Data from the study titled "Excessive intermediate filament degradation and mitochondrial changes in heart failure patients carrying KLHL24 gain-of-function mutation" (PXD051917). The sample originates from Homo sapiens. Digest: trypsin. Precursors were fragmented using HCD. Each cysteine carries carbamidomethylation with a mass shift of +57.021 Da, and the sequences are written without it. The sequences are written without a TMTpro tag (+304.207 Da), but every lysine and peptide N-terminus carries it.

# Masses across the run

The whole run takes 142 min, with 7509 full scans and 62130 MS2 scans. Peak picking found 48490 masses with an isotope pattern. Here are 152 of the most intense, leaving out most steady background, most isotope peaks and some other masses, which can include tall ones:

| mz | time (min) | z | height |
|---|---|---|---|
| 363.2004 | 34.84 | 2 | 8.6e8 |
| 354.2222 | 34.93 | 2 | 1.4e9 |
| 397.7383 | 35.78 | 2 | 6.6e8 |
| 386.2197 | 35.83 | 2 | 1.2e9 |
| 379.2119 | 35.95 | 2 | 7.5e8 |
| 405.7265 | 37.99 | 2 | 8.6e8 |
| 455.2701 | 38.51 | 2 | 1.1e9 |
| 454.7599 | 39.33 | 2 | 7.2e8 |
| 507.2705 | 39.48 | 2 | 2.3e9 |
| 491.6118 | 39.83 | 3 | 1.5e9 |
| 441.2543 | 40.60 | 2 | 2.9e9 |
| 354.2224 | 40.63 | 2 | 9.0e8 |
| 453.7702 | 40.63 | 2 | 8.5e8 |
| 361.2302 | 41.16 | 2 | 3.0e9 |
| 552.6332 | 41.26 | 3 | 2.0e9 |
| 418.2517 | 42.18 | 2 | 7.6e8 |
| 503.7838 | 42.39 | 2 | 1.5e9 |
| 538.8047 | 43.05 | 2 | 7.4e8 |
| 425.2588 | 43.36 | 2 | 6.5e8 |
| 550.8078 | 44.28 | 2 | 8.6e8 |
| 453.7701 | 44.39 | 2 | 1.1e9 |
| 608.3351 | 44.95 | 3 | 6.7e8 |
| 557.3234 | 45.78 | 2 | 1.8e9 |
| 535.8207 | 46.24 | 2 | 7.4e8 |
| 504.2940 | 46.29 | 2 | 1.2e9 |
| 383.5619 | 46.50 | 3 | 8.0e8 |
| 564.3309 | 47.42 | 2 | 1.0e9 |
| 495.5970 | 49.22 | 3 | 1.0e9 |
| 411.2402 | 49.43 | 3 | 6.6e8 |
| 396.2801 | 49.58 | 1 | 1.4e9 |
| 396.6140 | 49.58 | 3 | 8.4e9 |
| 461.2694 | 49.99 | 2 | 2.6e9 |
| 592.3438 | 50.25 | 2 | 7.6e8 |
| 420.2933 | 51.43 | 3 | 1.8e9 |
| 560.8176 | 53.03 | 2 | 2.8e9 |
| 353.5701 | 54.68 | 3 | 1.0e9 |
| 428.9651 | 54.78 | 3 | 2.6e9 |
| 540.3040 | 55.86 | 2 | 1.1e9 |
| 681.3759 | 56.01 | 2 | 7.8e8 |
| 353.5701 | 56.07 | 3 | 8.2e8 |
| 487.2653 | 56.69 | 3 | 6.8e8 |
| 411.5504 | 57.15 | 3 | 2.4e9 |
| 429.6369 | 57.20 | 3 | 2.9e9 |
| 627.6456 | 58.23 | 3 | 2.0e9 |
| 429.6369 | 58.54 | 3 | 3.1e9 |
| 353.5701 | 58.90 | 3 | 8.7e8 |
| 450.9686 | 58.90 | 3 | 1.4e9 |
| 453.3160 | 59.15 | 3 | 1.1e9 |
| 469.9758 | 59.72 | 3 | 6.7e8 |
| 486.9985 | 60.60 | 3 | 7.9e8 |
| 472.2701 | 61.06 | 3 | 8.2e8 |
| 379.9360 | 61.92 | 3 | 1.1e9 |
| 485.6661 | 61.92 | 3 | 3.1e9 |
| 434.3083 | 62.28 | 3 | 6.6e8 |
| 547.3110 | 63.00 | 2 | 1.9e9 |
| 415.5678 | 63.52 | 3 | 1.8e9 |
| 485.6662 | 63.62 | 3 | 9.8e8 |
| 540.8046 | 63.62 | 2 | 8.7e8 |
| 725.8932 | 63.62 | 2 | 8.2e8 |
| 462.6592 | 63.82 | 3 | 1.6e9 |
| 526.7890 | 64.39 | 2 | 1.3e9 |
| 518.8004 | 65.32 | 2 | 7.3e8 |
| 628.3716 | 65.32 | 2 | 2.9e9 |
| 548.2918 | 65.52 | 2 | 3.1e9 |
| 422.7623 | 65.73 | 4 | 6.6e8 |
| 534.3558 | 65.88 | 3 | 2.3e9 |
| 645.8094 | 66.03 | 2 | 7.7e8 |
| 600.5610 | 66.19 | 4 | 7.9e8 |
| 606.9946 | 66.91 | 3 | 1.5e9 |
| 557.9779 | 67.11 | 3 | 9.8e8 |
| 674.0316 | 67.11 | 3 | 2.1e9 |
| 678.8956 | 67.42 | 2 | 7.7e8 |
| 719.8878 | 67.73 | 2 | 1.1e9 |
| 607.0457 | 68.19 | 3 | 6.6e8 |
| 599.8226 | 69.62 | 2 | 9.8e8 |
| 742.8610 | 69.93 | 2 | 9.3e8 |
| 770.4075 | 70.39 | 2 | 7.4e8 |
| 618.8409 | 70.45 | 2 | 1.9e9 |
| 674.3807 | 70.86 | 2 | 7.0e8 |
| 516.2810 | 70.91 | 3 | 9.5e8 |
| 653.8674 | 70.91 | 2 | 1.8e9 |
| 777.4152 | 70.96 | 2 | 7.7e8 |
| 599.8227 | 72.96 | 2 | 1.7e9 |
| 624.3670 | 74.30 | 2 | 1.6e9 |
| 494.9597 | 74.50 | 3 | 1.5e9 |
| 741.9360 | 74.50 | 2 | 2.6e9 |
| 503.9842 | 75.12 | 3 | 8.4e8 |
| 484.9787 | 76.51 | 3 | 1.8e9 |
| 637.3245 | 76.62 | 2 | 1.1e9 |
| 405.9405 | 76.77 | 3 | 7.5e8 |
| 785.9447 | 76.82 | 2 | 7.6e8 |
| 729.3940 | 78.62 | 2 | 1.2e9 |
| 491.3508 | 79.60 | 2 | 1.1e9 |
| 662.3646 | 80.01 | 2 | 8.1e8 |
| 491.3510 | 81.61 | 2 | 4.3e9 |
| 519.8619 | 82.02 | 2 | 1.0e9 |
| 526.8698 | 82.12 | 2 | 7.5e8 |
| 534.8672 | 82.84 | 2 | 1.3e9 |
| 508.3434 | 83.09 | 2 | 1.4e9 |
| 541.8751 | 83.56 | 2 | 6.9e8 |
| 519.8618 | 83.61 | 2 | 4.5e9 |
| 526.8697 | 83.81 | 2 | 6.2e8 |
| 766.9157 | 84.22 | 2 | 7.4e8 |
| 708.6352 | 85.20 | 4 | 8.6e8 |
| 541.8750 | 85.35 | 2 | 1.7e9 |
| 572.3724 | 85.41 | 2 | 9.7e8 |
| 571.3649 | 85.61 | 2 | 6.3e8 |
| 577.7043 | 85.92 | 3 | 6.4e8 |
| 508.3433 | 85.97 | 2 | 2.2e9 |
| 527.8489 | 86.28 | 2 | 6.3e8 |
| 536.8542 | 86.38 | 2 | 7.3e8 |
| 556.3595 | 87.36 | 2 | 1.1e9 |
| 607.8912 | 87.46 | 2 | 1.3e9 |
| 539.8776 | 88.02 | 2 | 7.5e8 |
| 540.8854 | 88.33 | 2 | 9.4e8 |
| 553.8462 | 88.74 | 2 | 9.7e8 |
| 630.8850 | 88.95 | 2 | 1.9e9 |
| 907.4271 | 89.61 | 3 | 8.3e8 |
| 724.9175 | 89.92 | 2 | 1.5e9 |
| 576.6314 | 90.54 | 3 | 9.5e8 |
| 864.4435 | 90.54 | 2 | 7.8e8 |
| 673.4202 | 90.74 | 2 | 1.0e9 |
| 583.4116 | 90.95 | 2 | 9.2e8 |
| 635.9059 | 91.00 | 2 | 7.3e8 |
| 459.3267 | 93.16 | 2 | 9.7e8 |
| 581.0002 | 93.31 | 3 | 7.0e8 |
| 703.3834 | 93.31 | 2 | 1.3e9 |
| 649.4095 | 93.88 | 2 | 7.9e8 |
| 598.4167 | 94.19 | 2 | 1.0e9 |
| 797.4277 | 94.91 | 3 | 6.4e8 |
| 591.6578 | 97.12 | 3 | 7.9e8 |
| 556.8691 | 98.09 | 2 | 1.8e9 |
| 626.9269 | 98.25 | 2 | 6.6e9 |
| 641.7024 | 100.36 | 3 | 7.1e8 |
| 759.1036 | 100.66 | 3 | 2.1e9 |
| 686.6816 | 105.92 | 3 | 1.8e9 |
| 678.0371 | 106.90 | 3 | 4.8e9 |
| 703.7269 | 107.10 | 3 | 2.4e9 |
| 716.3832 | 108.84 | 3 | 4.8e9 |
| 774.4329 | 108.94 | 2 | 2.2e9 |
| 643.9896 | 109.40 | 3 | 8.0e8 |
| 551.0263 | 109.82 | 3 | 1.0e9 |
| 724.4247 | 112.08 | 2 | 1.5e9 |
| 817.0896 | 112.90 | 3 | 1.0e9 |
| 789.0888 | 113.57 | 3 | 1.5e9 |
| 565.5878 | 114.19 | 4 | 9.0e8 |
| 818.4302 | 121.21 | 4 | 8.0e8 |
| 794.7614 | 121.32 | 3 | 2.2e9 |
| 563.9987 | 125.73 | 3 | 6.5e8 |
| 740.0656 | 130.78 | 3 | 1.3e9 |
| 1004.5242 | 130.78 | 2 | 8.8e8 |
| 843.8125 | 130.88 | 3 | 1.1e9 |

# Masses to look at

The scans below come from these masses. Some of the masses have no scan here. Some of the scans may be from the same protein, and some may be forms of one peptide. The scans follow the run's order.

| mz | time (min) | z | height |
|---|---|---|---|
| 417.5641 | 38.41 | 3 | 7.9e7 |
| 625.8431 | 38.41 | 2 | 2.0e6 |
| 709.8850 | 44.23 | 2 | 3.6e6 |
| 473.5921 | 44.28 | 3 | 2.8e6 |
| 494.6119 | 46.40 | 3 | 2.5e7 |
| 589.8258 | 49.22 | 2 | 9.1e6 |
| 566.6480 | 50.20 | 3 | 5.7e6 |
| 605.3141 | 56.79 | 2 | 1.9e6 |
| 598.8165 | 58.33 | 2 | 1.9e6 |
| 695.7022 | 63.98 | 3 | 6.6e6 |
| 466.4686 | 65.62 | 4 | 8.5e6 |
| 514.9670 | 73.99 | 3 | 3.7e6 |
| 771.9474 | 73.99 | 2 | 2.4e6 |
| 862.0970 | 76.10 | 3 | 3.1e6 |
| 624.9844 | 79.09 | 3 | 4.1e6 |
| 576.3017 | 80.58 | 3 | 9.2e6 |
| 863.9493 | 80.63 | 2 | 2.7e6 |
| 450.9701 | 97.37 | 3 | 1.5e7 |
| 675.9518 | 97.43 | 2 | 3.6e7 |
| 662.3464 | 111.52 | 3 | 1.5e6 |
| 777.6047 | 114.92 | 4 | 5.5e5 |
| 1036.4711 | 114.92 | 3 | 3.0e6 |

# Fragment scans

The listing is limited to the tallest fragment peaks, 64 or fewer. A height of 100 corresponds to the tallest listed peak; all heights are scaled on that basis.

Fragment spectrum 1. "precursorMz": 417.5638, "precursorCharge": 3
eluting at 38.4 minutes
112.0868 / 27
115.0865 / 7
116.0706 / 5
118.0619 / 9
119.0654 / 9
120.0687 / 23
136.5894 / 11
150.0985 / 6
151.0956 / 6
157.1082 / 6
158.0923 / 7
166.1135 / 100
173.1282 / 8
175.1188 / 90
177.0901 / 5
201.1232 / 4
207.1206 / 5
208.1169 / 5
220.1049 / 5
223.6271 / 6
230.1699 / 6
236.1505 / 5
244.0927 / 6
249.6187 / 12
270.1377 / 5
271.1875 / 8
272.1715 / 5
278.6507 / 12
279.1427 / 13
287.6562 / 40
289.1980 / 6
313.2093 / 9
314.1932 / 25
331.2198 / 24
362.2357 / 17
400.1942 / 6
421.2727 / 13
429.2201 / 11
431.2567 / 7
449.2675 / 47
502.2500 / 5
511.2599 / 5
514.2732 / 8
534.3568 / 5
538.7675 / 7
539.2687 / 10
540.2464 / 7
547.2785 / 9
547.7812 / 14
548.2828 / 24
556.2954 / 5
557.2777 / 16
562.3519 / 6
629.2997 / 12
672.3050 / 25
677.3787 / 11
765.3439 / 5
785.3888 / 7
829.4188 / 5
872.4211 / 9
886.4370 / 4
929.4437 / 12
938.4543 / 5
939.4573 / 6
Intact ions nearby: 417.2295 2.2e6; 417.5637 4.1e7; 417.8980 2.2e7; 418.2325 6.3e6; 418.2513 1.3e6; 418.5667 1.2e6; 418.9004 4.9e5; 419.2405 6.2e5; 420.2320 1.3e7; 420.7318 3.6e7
Interpretation: GSLDQDRR
Confidence: confident, 99%
Identified fragments:
- imm(R-NH3), 112.0868
- y1-H2O+, 157.1082
- y1-NH3+, 158.0923
- y2++, 166.1135
- int SL-CO, 173.1282
- y1+, 175.1188
- int SL, 201.1232
- y3++, 223.6271
- int DQ, 244.0927
- y4-H2O++, 278.6507
- y4-NH3++, 279.1427
- y4++, 287.6562
- y2-H2O+, 313.2093
- y2-NH3+, 314.1932
- y2+, 331.2198
- b1+, 362.2357
- int QDR, 400.1942
- a2+, 421.2727
- y3-NH3+, 429.2201
- b2-H2O+, 431.2567
- b2+, 449.2675
- a3+, 534.3568
- y4-H2O+, 556.2954
- y4-NH3+, 557.2777
- b3+, 562.3519
- y5-NH3+, 672.3050
- b4+, 677.3787
- y6-NH3+, 785.3888
- y7-NH3+, 872.4211

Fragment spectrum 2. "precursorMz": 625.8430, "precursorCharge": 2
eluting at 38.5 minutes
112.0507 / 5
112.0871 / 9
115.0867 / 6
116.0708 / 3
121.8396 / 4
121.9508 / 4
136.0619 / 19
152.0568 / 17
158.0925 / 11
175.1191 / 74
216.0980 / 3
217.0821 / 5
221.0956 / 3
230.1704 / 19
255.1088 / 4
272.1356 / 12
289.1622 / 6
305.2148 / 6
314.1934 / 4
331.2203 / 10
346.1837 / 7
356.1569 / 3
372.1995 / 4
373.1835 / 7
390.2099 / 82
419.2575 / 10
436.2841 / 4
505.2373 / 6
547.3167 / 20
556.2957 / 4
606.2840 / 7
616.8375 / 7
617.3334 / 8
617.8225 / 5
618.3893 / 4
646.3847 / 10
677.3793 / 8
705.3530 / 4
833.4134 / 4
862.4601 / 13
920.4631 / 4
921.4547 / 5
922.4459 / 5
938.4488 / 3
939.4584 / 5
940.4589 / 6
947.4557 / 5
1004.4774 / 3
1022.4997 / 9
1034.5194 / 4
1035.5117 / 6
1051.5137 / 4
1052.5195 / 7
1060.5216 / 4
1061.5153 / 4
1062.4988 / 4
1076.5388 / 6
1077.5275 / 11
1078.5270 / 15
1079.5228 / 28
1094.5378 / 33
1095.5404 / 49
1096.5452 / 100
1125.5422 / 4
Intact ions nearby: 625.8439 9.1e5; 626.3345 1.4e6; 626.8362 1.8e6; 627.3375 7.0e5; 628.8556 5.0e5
The same neutral mass as scan 1, in a different charge state and at about the same time. Shared peaks include scan 1's b4+, y1+ and y2+.
Interpretation: GSLDQDRR
Confidence: fairly confident, 90%
Identified fragments:
- imm(R-NH3), 112.0871
- y1-NH3+, 158.0925
- y1+, 175.1191
- tag ion, 305.2148
- y2-NH3+, 314.1934
- y2+, 331.2203
- y4-H2O+, 556.2957
- precursor-H2O++, 616.8375
- precursor-NH3++, 617.3334
- b4+, 677.3793
- b6+, 920.4631

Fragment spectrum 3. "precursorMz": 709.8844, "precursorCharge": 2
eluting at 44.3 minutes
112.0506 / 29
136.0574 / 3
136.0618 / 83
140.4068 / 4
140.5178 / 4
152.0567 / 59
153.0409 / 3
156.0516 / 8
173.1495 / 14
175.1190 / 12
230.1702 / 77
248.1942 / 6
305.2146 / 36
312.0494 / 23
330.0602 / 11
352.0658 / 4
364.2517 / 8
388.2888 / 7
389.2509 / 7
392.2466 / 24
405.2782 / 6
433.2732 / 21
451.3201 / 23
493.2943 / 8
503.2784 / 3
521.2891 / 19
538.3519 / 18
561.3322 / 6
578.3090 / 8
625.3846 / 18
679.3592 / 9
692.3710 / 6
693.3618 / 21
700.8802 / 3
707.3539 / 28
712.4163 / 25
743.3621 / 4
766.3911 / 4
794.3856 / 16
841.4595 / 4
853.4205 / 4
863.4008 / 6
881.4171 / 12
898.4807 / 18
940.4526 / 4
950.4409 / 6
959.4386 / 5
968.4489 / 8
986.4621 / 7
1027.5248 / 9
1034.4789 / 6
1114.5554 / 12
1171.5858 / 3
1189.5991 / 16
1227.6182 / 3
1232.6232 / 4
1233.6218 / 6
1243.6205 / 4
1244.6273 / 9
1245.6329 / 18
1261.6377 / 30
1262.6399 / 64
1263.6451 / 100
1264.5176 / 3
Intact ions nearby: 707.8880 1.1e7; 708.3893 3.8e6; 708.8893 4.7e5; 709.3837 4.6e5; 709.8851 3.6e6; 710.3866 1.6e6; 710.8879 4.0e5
Interpretation: SEGESSSK
Confidence: confident, 99%
Identified fragments:
- tag ion, 305.2146
- a1+, 364.2517
- b1+, 392.2466
- y1+, 451.3201
- a2+, 493.2943
- b2-H2O+, 503.2784
- b2+, 521.2891
- y2+, 538.3519
- b3+, 578.3090
- y3+, 625.3846
- a4+, 679.3592
- precursor-H2O++, 700.8802
- b4+, 707.3539
- y4+, 712.4163
- a5+, 766.3911
- b5+, 794.3856
- y5+, 841.4595
- a6+, 853.4205
- b6-H2O+, 863.4008
- b6+, 881.4171
- y6+, 898.4807
- a7+, 940.4526
- b7-H2O+, 950.4409
- b7+, 968.4489
- y7+, 1027.5248

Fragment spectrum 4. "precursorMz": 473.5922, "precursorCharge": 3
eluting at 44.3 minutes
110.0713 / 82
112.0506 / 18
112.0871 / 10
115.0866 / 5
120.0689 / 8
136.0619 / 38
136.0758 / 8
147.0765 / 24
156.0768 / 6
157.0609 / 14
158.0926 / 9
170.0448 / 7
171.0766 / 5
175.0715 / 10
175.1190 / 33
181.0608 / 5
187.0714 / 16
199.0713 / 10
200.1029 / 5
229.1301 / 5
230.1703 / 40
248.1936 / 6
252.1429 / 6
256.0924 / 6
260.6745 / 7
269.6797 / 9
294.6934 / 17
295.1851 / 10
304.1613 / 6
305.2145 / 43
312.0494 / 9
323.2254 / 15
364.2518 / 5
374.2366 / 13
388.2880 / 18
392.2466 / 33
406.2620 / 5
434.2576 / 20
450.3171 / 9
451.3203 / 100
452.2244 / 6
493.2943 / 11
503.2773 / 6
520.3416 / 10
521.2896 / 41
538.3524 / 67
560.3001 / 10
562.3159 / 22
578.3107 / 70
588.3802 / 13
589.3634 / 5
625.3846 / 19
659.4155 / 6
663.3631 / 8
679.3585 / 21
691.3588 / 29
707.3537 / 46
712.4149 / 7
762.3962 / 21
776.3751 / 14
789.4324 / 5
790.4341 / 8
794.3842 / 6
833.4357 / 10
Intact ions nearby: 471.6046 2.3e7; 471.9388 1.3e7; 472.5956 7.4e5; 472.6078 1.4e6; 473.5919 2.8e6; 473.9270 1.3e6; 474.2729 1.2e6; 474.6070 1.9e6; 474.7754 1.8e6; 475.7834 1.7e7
Same neutral mass as scan 3, in a different charge state and at about the same time. The peaks in common include scan 3's b2+, b3+, b4+, b5+, y1+, y2+, y3+ and y4+.
Interpretation: SEGESSSK
Confidence: confident, 99%
Identified fragments:
- y2-H2O++, 260.6745
- y2++, 269.6797
- tag ion, 305.2145
- a1+, 364.2518
- b1+, 392.2466
- y1+, 451.3203
- a2+, 493.2943
- b2-H2O+, 503.2773
- y2-H2O+, 520.3416
- b2+, 521.2896
- y2+, 538.3524
- b3-H2O+, 560.3001
- b3+, 578.3107
- y3+, 625.3846
- a4+, 679.3585
- b4+, 707.3537
- y4+, 712.4149
- b5-H2O+, 776.3751
- b5+, 794.3842
Likely co-fragmented peptide: EQEAAHK [z=3] - b2+ 562.3159, y2+ 588.3802, y3+ 659.4155, b3+ 691.3588, b4+ 762.3962, b5+ 833.4357

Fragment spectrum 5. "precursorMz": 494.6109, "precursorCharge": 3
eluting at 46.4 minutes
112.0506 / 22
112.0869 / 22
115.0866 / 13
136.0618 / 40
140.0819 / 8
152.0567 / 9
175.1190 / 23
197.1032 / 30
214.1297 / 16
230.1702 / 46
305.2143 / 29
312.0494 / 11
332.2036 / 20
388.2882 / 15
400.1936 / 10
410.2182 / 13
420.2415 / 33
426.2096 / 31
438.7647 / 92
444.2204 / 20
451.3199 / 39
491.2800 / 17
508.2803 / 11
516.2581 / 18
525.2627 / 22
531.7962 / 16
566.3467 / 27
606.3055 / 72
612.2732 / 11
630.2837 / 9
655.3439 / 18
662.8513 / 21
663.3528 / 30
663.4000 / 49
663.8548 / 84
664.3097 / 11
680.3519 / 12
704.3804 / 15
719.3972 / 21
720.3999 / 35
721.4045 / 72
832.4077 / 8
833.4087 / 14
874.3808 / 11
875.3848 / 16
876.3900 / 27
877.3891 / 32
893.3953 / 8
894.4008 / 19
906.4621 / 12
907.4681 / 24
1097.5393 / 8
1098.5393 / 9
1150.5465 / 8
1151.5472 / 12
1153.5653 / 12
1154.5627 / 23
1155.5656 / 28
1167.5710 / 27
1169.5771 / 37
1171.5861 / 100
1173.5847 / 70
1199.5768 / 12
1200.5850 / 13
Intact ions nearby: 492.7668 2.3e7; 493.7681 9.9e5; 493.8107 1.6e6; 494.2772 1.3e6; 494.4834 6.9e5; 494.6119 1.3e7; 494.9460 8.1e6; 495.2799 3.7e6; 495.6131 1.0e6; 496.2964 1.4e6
Interpretation: DADGRPDK
Confidence: confident, 99%
Identified fragments:
- imm(R-NH3), 112.0869
- tag ion, 305.2143
- y3++, 332.2036
- int ADGR, 400.1936
- b5++, 410.2182
- b1+, 420.2415
- int DGRP, 426.2096
- y5++, 438.7647
- y1+, 451.3199
- b2+, 491.2800
- b7++, 516.2581
- y7++, 531.7962
- y2+, 566.3467
- b3+, 606.3055
- y3+, 663.4000

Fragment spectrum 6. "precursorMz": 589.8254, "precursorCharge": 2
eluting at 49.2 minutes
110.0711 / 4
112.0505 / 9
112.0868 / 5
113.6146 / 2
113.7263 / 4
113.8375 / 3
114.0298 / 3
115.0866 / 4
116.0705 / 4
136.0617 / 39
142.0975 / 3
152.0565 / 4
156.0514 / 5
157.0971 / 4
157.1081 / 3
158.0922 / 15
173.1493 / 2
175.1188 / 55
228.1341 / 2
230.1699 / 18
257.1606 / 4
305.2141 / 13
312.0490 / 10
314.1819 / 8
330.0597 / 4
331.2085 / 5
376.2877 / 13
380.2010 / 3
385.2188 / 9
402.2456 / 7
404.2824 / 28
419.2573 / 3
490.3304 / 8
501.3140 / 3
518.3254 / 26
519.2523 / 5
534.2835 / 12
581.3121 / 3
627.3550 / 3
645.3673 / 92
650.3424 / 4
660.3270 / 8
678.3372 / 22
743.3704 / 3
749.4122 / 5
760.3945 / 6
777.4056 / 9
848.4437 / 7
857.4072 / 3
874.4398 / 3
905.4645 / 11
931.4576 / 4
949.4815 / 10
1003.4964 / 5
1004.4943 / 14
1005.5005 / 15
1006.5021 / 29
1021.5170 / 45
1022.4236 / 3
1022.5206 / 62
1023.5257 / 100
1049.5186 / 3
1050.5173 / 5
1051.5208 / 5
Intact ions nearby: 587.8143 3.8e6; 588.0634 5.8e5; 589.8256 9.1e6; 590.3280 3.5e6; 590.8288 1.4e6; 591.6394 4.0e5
Interpretation: NDGSVAGVR
Confidence: confident, 99%
Identified fragments:
- imm(R-NH3), 112.0868
- y1-H2O+, 157.1081
- y1-NH3+, 158.0922
- y1+, 175.1188
- int VAG, 228.1341
- y2-NH3+, 257.1606
- tag ion, 305.2141
- y3-NH3+, 314.1819
- y3+, 331.2085
- y4-NH3+, 385.2188
- y4+, 402.2456
- b1+, 419.2573
- y5+, 501.3140
- b2+, 534.2835
- precursor-NH3++, 581.3121
- y7-H2O+, 627.3550
- y7+, 645.3673
- a4+, 650.3424
- b4-H2O+, 660.3270
- b4+, 678.3372
- y8-NH3+, 743.3704
- a5+, 749.4122
- y8+, 760.3945
- b5+, 777.4056
- b6+, 848.4437
- b7+, 905.4645

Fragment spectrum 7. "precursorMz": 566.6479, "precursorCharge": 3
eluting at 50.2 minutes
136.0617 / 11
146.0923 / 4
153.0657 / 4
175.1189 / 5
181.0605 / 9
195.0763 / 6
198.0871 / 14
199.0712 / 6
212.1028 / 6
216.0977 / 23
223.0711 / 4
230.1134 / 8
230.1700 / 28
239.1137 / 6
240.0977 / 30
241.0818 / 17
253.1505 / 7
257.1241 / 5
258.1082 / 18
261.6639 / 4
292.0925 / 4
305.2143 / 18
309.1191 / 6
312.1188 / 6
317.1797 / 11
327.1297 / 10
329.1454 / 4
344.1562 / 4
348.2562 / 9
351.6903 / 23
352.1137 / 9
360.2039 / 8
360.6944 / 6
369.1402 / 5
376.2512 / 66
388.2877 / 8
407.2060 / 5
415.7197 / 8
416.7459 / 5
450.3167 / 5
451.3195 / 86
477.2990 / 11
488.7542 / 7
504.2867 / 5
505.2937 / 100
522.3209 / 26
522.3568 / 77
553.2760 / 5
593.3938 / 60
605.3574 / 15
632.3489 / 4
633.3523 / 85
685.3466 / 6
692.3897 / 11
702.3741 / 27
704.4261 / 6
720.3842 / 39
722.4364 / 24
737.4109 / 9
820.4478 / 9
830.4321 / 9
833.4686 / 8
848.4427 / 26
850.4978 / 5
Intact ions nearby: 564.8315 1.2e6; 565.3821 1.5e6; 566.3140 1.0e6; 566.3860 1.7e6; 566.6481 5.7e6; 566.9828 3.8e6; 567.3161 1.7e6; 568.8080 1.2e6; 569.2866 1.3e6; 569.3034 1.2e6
Interpretation: AEQSQQEAAK
Confidence: confident, 99%
Identified fragments:
- int QS-H2O, 198.0871
- int QS, 216.0977
- int EQ-CO, 230.1134
- int EQ-H2O, 240.0977
- int QQ, 257.1241
- int EQ, 258.1082
- tag ion, 305.2143
- int QEA, 329.1454
- int QSQ, 344.1562
- a1+, 348.2562
- b1+, 376.2512
- y5-H2O++, 416.7459
- y1+, 451.3195
- a2+, 477.2990
- b2+, 505.2937
- y2+, 522.3568
- y3+, 593.3938
- a3+, 605.3574
- b3+, 633.3523
- a4+, 692.3897
- b4-H2O+, 702.3741
- y4-H2O+, 704.4261
- b4+, 720.3842
- y4+, 722.4364
- a5+, 820.4478
- b5-H2O+, 830.4321
- y5-NH3+, 833.4686
- b5+, 848.4427
- y5+, 850.4978

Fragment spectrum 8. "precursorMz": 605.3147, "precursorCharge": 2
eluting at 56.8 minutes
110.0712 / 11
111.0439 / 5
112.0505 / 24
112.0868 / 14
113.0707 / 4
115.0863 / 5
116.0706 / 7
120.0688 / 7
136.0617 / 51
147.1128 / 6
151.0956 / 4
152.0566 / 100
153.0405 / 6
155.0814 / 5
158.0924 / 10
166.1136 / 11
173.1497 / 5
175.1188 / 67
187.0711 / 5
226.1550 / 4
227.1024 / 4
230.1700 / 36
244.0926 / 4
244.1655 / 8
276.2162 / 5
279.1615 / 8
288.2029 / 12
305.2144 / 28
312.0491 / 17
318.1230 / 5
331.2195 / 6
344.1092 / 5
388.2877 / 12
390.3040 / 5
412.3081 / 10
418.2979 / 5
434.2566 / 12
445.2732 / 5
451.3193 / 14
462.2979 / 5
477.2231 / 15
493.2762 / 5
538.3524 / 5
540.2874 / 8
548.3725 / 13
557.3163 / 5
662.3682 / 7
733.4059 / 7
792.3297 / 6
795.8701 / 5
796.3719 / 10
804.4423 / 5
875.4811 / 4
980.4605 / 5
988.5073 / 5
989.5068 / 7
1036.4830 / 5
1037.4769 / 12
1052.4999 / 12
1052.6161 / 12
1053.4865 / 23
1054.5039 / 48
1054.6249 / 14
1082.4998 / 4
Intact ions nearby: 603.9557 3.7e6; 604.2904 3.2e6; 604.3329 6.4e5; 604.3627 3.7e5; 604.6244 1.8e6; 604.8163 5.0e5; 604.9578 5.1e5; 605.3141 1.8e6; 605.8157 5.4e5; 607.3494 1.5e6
Interpretation: LGEEAACR
Confidence: confident, 98%
Identified fragments:
- imm(R-NH3), 112.0868
- y1-NH3+, 158.0924
- y1+, 175.1188
- tag ion, 305.2144
- y2-NH3+, 318.1230
- a1+, 390.3040
- b1+, 418.2979
- y4+, 477.2231
- b4+, 733.4059
- y7+, 792.3297
- b5+, 804.4423
- b6+, 875.4811

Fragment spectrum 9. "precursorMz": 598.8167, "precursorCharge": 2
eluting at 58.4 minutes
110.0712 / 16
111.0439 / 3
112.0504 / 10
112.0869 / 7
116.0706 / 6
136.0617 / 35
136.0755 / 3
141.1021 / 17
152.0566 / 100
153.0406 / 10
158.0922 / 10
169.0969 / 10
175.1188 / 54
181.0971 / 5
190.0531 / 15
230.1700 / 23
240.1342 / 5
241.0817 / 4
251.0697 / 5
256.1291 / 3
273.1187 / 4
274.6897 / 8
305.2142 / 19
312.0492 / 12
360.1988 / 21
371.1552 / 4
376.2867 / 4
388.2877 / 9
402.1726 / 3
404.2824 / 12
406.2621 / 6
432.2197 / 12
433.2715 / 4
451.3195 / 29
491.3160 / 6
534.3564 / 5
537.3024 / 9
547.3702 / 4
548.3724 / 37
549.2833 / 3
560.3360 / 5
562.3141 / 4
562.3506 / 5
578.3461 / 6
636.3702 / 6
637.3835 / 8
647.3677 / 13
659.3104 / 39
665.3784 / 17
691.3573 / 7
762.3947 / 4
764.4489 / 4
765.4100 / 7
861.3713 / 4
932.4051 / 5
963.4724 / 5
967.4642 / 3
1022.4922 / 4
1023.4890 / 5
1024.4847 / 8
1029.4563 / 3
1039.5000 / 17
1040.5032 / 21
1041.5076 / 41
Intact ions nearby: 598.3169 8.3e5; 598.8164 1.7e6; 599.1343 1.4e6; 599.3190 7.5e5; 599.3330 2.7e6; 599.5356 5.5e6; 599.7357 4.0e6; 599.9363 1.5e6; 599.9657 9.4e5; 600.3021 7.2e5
Interpretation: TMVEAADR
Confidence: fairly confident, 90%
Identified fragments:
- imm(R-NH3), 112.0869
- y1-NH3+, 158.0922
- y1+, 175.1188
- y2-NH3+, 273.1187
- tag ion, 305.2142
- b1+, 406.2621
- y4+, 432.2197
- b2+, 537.3024
- b3+, 636.3702
- b4+, 765.4100

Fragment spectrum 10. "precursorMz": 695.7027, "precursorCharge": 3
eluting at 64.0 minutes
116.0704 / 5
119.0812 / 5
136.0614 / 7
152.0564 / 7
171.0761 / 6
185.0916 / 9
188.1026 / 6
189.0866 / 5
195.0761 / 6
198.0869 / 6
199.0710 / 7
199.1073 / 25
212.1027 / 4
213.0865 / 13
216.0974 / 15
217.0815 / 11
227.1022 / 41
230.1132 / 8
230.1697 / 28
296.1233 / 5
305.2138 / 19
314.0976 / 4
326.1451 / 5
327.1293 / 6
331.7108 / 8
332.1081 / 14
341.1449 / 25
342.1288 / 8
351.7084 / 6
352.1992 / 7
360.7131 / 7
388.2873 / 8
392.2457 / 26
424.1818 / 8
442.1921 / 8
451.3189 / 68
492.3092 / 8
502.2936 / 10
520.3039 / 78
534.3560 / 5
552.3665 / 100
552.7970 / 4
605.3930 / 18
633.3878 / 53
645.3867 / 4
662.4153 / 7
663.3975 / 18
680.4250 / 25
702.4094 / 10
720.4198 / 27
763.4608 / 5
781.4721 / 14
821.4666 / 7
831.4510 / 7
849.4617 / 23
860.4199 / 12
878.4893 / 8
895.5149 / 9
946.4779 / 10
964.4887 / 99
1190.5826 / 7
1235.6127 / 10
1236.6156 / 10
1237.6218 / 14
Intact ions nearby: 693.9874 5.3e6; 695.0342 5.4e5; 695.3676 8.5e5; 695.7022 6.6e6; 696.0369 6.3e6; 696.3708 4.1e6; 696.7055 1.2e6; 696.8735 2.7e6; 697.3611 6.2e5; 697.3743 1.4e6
Interpretation: SQISEDPENTQTK
Confidence: confident, 99%
Identified fragments:
- int DP-CO, 185.0916
- int NT-CO, 188.1026
- int SE-CO, 189.0866
- int NT-H2O, 198.0869
- int SE-H2O, 199.0710
- int PE-CO, 199.1073
- int TQ-H2O, 212.1027
- int DP, 213.0865
- int NT, 216.0974
- int SE, 217.0815
- int PE, 227.1022
- int TQ, 230.1132
- tag ion, 305.2138
- int SED-H2O, 314.0976
- y3-H2O++, 331.7108
- int SED, 332.1081
- int PEN, 341.1449
- int EDP, 342.1288
- b1+, 392.2457
- int PENT, 442.1921
- y1+, 451.3189
- a2+, 492.3092
- b2-H2O+, 502.2936
- b2+, 520.3039
- y2-H2O+, 534.3560
- y2+, 552.3665
- y7-NH3++, 552.7970
- a3+, 605.3930
- b3+, 633.3878
- y3-H2O+, 662.4153
- y3-NH3+, 663.3975
- y3+, 680.4250
- b4-H2O+, 702.4094
- b4+, 720.4198
- y4-H2O+, 763.4608
- y4+, 781.4721
- a5+, 821.4666
- b5-H2O+, 831.4510
- b5+, 849.4617
- y5-NH3+, 878.4893
- y5+, 895.5149
- b6-H2O+, 946.4779
- b6+, 964.4887
- b8+, 1190.5826

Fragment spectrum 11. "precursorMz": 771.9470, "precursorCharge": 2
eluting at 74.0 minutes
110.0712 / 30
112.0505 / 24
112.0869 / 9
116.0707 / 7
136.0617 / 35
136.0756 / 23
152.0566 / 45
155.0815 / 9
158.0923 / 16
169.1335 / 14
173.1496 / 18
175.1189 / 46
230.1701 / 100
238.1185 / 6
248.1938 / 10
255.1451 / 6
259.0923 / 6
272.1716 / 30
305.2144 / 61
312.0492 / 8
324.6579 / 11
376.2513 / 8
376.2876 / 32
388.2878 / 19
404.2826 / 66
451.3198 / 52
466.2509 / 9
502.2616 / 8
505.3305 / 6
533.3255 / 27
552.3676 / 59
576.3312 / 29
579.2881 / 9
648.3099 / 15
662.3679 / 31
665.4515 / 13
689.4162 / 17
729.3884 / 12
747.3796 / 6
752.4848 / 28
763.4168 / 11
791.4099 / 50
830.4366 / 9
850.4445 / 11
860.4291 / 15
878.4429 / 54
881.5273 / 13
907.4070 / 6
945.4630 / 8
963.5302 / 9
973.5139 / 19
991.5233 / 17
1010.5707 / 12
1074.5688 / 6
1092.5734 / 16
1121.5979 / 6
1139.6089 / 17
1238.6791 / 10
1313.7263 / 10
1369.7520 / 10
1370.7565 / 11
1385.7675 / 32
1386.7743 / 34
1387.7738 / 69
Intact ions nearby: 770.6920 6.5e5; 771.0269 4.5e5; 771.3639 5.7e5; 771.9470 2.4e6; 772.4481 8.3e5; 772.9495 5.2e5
Interpretation: VEEESITK
Confidence: confident, 99%
Identified fragments:
- tag ion, 305.2144
- a1+, 376.2876
- b1+, 404.2826
- y1+, 451.3198
- a2+, 505.3305
- b2+, 533.3255
- y2+, 552.3676
- b3+, 662.3679
- y3+, 665.4515
- y4+, 752.4848
- a4+, 763.4168
- b4+, 791.4099
- a5+, 850.4445
- b5-H2O+, 860.4291
- b5+, 878.4429
- y5+, 881.5273
- a6+, 963.5302
- b6-H2O+, 973.5139
- b6+, 991.5233
- y6+, 1010.5707
- b7-H2O+, 1074.5688
- b7+, 1092.5734
- y7-H2O+, 1121.5979
- y7+, 1139.6089

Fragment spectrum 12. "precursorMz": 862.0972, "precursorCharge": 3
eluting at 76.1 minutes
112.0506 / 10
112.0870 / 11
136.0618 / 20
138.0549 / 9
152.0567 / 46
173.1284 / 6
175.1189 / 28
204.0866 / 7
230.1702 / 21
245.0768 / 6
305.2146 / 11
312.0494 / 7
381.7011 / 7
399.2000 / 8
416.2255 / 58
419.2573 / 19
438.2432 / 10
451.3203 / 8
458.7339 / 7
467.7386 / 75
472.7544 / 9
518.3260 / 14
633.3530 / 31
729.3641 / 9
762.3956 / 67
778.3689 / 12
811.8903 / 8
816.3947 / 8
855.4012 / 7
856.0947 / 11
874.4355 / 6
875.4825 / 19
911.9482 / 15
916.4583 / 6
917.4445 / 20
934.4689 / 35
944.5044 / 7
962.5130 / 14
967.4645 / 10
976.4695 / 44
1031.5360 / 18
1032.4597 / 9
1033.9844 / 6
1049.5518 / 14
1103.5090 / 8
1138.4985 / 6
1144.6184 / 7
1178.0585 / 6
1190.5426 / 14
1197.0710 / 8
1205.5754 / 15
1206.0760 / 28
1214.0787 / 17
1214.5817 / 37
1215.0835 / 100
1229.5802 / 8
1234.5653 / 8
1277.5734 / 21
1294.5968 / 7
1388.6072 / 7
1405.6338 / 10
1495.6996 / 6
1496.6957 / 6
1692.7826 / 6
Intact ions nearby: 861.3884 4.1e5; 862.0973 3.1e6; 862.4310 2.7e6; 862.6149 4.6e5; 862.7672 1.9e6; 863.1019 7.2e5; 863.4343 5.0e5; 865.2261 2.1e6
Interpretation: NVDELSSLQSSADTSSSRPGSR
Confidence: confident, 99%
Identified fragments:
- imm(R-NH3), 112.0870
- y1+, 175.1189
- int DE, 245.0768
- tag ion, 305.2146
- y4-NH3+, 399.2000
- y4+, 416.2255
- b1+, 419.2573
- y9-H2O++, 458.7339
- y9++, 467.7386
- b2+, 518.3260
- b3+, 633.3530
- y7-NH3+, 729.3641
- b4+, 762.3956
- y16++, 811.8903
- y8-NH3+, 816.3947
- y17++, 855.4012
- precursor-H2O+++, 856.0947
- b5+, 875.4825
- y18++, 911.9482
- y9-H2O+, 916.4583
- y9-NH3+, 917.4445
- y9+, 934.4689
- b6-H2O+, 944.5044
- b6+, 962.5130
- y19-H2O++, 967.4645
- y19++, 976.4695
- b7-H2O+, 1031.5360
- y20++, 1033.9844
- b7+, 1049.5518
- y11-NH3+, 1103.5090
- b8-H2O+, 1144.6184
- y12-NH3+, 1190.5426
- b21-NH3++, 1197.0710
- b21++, 1205.5754
- b21++ isotope, 1206.0760
- y13-NH3+, 1277.5734
- y13+, 1294.5968
- y14-NH3+, 1405.6338
- y17-NH3+, 1692.7826

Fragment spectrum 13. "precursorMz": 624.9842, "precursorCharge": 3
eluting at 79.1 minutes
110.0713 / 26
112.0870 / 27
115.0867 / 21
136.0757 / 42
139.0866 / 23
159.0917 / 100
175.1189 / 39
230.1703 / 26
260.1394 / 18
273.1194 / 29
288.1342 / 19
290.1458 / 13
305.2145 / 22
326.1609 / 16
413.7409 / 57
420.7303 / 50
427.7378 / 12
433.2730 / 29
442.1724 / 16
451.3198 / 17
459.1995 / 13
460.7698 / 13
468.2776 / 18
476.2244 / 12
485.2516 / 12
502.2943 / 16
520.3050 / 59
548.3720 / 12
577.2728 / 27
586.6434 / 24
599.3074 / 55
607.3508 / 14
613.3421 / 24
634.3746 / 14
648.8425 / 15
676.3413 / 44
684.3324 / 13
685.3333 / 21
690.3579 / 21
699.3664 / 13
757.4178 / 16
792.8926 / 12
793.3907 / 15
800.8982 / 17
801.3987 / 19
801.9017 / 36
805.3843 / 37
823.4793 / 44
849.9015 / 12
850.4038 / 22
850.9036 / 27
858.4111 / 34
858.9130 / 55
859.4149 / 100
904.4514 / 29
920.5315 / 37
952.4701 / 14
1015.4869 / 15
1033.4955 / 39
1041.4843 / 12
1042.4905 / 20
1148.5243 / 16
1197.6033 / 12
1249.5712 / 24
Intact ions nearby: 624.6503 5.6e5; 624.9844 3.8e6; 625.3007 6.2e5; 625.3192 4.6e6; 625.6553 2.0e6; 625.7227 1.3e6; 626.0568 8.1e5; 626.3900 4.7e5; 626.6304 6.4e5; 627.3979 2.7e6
Interpretation: YRTDEVEVTWRD
Confidence: confident, 99%
Identified fragments:
- imm(R-NH3), 112.0870
- imm(Y), 136.0757
- imm(W), 159.0917
- y2-NH3+, 273.1194
- y2+, 290.1458
- tag ion, 305.2145
- b4++, 420.7303
- y3-NH3+, 459.1995
- b1+, 468.2776
- y3+, 476.2244
- b5++, 485.2516
- y4+, 577.2728
- b7++, 599.3074
- b2-NH3+, 607.3508
- b8++, 648.8425
- y5+, 676.3413
- b9-H2O++, 690.3579
- b9++, 699.3664
- y6+, 805.3843
- y7+, 904.4514
- b5-NH3+, 952.4701
- y8-H2O+, 1015.4869
- y8+, 1033.4955
- y9+, 1148.5243
- b7+, 1197.6033
- y10+, 1249.5712

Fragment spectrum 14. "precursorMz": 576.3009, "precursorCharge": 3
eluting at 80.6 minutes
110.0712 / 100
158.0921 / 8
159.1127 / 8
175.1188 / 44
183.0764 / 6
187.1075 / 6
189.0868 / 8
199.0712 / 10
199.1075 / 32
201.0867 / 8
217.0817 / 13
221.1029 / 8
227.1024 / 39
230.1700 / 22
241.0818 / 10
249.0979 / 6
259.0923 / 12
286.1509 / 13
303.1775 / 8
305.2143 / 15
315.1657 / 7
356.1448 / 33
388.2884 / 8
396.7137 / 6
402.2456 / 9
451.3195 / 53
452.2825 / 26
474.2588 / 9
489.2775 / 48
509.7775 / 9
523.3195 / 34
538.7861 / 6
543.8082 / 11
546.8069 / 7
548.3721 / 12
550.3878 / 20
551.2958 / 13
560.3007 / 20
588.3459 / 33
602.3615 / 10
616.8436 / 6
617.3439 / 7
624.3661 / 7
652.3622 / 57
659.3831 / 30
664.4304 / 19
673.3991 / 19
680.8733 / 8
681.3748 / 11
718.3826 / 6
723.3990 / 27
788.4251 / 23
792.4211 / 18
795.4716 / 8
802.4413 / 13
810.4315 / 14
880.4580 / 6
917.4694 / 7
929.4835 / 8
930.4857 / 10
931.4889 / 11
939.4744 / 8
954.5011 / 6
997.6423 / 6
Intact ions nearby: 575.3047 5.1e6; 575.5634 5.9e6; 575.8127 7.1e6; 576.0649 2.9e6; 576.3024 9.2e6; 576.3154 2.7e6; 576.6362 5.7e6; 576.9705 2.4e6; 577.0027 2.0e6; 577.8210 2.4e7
Interpretation: FAEASEEAVSVQR
Confidence: confident, 99%
Identified fragments:
- y1-NH3+, 158.0921
- y1+, 175.1188
- y2-NH3+, 286.1509
- y2+, 303.1775
- tag ion, 305.2143
- int SVQ, 315.1657
- y3+, 402.2456
- b1+, 452.2825
- y4+, 489.2775
- b2+, 523.3195
- y5+, 588.3459
- a3+, 624.3661
- b3+, 652.3622
- y6+, 659.3831
- b4+, 723.3990
- y7+, 788.4251
- b5-H2O+, 792.4211
- b5+, 810.4315
- y8+, 917.4694
- b6+, 939.4744

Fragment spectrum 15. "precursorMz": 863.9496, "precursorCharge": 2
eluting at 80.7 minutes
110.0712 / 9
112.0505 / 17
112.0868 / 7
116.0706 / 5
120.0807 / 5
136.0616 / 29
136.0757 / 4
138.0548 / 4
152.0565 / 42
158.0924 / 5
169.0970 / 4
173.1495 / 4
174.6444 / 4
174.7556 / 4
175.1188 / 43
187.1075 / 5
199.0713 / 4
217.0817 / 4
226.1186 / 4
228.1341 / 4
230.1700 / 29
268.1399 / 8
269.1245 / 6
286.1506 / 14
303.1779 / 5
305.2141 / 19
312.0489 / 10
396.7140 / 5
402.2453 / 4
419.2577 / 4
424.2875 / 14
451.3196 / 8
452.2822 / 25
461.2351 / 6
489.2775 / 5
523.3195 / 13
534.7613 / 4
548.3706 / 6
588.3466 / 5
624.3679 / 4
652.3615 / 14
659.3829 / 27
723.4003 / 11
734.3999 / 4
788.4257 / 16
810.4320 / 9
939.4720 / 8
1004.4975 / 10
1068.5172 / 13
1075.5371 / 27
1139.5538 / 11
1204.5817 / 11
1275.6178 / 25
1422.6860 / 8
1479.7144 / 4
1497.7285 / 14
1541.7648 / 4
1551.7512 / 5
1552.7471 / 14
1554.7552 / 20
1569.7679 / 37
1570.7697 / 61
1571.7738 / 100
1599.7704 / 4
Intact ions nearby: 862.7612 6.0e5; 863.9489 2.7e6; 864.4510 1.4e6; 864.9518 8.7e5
The same neutral mass as scan 14, in a different charge state and at about the same time. The peaks in common include that scan's b6+, y1+, y2+, y3+, y4+, y5+, y6+ and y7+.
Interpretation: FAEASEEAVSVQR
Confidence: confident, 99%
Identified fragments:
- imm(R-NH3), 112.0868
- imm(F), 120.0807
- y1-NH3+, 158.0924
- y1+, 175.1188
- y2-NH3+, 286.1506
- y2+, 303.1779
- tag ion, 305.2141
- y3+, 402.2453
- a1+, 424.2875
- b1+, 452.2822
- y4+, 489.2775
- b2+, 523.3195
- y5+, 588.3466
- a3+, 624.3679
- b3+, 652.3615
- y6+, 659.3829
- b4+, 723.4003
- y7+, 788.4257
- b5+, 810.4320
- b6+, 939.4720
- y9+, 1004.4975
- b7+, 1068.5172
- y10+, 1075.5371
- b8+, 1139.5538
- y11+, 1204.5817
- y12+, 1275.6178

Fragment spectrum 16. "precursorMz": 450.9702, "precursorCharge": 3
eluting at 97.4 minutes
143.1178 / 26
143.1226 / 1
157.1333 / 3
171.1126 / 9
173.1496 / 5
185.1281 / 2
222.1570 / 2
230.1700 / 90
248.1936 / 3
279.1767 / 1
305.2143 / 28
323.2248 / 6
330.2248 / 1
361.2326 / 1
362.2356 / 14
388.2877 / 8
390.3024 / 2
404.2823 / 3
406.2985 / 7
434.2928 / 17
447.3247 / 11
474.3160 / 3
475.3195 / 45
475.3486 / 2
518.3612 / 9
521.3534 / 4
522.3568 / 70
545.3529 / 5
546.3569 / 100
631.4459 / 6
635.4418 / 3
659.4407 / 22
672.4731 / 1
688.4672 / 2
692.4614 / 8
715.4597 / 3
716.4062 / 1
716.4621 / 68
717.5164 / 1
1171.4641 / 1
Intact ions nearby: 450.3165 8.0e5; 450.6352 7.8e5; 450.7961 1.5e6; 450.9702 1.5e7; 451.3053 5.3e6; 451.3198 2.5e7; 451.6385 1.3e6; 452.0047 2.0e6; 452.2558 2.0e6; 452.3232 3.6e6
Interpretation: GLALGIAK
Confidence: confident, 99%
Identified fragments:
- int LG-CO, 143.1178
- int LA-CO, 157.1333
- int LG, 171.1126
- int LA, 185.1281
- tag ion, 305.2143
- b1+, 362.2356
- y1-NH3+, 434.2928
- a2+, 447.3247
- b2+, 475.3195
- a3+, 518.3612
- y2+, 522.3568
- b3+, 546.3569
- a4+, 631.4459
- y3+, 635.4418
- b4+, 659.4407
- a5+, 688.4672
- y4+, 692.4614
- b5+, 716.4621

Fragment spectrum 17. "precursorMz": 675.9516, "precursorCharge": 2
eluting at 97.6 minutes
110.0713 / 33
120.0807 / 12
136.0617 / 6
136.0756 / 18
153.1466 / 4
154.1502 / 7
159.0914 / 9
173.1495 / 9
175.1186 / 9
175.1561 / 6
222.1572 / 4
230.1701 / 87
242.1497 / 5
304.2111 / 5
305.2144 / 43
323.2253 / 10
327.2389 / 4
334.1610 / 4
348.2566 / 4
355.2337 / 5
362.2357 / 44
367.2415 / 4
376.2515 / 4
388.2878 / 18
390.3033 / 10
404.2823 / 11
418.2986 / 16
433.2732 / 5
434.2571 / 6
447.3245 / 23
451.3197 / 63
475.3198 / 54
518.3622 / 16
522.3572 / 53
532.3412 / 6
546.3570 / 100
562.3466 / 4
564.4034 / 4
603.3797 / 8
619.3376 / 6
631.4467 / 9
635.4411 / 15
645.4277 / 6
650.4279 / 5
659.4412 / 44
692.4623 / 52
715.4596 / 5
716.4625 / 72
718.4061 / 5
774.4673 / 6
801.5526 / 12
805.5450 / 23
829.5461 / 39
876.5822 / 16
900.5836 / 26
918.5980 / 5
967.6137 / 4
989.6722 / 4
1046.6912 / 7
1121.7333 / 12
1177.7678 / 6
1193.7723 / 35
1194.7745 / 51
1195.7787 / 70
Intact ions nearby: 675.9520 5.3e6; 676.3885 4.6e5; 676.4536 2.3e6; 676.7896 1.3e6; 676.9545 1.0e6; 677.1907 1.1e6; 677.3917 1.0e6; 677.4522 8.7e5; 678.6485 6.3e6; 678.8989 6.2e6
The same neutral mass as scan 16, in a different charge state and at about the same time. Recurring here: scan 16's b1+, b2+, b3+, b4+, b5+, y2+, y3+ and y4+.
Interpretation: GLALGIAK
Confidence: confident, 99%
Identified fragments:
- int ALG, 242.1497
- tag ion, 305.2144
- int LALG, 355.2337
- b1+, 362.2357
- a2+, 447.3245
- y1+, 451.3197
- b2+, 475.3198
- a3+, 518.3622
- y2+, 522.3572
- b3+, 546.3570
- a4+, 631.4467
- y3+, 635.4411
- b4+, 659.4412
- y4+, 692.4623
- b5+, 716.4625
- a6+, 801.5526
- y5+, 805.5450
- b6+, 829.5461
- y6+, 876.5822
- b7+, 900.5836
- y7+, 989.6722

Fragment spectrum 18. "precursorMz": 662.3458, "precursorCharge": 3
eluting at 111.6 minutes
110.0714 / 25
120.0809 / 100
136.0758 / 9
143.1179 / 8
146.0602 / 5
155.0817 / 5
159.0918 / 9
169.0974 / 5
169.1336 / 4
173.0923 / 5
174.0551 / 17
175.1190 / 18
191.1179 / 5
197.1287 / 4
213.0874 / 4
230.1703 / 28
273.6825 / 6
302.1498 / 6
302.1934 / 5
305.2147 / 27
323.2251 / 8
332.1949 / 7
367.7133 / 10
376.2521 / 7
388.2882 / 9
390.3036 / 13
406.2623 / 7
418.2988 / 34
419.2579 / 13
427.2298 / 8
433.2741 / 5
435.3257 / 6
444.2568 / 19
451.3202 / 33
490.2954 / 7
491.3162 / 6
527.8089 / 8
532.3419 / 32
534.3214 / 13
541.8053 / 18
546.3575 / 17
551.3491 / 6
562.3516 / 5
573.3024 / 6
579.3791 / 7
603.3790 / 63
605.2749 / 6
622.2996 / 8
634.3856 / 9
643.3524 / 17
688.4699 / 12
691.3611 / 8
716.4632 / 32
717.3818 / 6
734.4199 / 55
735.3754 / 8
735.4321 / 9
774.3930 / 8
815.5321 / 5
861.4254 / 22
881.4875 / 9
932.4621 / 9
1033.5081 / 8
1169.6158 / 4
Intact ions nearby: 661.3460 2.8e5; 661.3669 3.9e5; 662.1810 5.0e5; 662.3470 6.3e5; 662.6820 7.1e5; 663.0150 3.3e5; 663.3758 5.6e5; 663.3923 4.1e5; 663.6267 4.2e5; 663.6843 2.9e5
Interpretation: NLMAFATASMAQPATR
Confidence: fairly confident, 95%
Identified fragments:
- imm(F), 120.0809
- y1+, 175.1190
- tag ion, 305.2147
- b1+, 419.2579
- y4-NH3+, 427.2298
- y4+, 444.2568
- b2+, 532.3419
- y6+, 643.3524
- b4+, 734.4199
- y7+, 774.3930
- y8+, 861.4254
- b5+, 881.4875
- y9+, 932.4621
- y10+, 1033.5081

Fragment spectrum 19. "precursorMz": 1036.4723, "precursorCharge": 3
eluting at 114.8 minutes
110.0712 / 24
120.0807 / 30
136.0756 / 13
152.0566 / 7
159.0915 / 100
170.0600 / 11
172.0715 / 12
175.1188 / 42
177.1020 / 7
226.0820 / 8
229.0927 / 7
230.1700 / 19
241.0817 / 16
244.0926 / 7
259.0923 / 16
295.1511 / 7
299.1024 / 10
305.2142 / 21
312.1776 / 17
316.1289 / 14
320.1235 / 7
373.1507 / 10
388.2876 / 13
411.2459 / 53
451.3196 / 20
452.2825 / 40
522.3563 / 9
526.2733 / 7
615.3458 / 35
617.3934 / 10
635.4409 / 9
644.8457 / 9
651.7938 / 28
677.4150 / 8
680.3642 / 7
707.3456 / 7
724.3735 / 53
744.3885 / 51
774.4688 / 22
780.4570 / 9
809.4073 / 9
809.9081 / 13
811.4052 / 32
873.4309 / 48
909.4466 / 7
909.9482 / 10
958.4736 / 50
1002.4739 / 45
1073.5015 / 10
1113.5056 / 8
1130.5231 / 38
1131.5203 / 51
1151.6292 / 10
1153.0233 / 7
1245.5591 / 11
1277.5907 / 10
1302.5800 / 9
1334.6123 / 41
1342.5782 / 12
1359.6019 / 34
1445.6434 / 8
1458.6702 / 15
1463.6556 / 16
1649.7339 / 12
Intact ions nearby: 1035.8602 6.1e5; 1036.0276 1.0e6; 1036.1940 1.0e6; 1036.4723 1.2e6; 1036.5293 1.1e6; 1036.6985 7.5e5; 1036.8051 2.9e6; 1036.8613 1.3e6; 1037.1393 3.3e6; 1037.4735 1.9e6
Interpretation: FYEEEENGGVWEGFGDFSPTDVHR
Confidence: confident, 99%
Identified fragments:
- imm(H), 110.0712
- imm(F), 120.0807
- imm(Y), 136.0756
- imm(W), 159.0915
- int NG, 172.0715
- y1+, 175.1188
- int EN-H2O, 226.0820
- int NGG, 229.0927
- int EE-H2O, 241.0817
- int EN, 244.0926
- int EE, 259.0923
- y2-NH3+, 295.1511
- tag ion, 305.2142
- y2+, 312.1776
- int WE, 316.1289
- int FGD, 320.1235
- int WEG, 373.1507
- y3+, 411.2459
- b1+, 452.2825
- y4+, 526.2733
- b2+, 615.3458
- y6-NH3+, 707.3456
- y6+, 724.3735
- b3+, 744.3885
- y7+, 811.4052
- b4+, 873.4309
- y8+, 958.4736
- b5+, 1002.4739
- y9+, 1073.5015
- b6-H2O+, 1113.5056
- y10+, 1130.5231
- b6+, 1131.5203
- b7+, 1245.5591
- y11+, 1277.5907
- b8+, 1302.5800
- y12+, 1334.6123
- b9-NH3+, 1342.5782
- b9+, 1359.6019
- y13-H2O+, 1445.6434
- b10+, 1458.6702
- y13+, 1463.6556
- y14+, 1649.7339

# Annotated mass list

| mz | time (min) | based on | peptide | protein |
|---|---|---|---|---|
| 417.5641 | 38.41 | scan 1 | GSLDQDRR | GSS |
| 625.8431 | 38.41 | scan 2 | GSLDQDRR | GSS |
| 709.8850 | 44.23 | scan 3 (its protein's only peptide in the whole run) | SEGESSSK | HOOK1 (rests on one peptide) |
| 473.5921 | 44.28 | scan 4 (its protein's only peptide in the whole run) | SEGESSSK | HOOK1 (rests on one peptide) |
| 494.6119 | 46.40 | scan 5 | DADGRPDK | USP15 |
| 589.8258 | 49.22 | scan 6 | NDGSVAGVR | CLIP1 |
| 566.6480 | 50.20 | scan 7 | AEQSQQEAAK | CLIP1 |
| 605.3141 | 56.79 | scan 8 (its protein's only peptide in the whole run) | LGEEAACR | TSPYL5 (rests on one peptide) |
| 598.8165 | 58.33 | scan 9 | TMVEAADR | CLIP1 |
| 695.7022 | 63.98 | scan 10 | SQISEDPENTQTK | CLIP1 |
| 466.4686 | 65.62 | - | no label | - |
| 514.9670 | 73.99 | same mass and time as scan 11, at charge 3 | VEEESITK | CLIP1 (or a close relative) |
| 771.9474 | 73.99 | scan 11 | VEEESITK | CLIP1 (or a close relative) |
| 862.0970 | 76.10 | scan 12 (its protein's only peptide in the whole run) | NVDELSSLQSSADTSSSRPGSR | ZNF592 (rests on one peptide) |
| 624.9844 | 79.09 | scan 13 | YRTDEVEVTWRD | OSGEP |
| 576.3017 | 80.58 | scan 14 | FAEASEEAVSVQR | CLIP1 |
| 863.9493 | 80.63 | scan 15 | FAEASEEAVSVQR | CLIP1 |
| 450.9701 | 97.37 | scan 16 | GLALGIAK | GSS |
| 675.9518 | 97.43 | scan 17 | GLALGIAK | GSS |
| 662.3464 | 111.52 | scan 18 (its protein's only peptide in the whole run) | NLMAFATASMAQPATR | RPP25 (rests on one peptide) |
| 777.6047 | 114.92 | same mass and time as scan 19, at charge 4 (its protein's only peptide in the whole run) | FYEEEENGGVWEGFGDFSPTDVHR | NFKB1 (rests on one peptide) |
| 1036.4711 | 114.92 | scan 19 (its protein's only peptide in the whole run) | FYEEEENGGVWEGFGDFSPTDVHR | NFKB1 (rests on one peptide) |

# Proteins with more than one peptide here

- Scans 1, 2, 16 and 17: 2 peptides of Glutathione synthetase (GSS, P48637). These scans cover residues 187-194 and 246-253 of its 474 residues.
- Scans 6, 7, 9, 10, 11, 14 and 15: 6 peptides of CAP-Gly domain-containing linker protein 1 (CLIP1, P30622). These scans cover residues 99-107, 415-422, 445-452, 459-471, 860-872 and 986-995 of its 1438 residues. 1 of the peptides could also come from a close relative.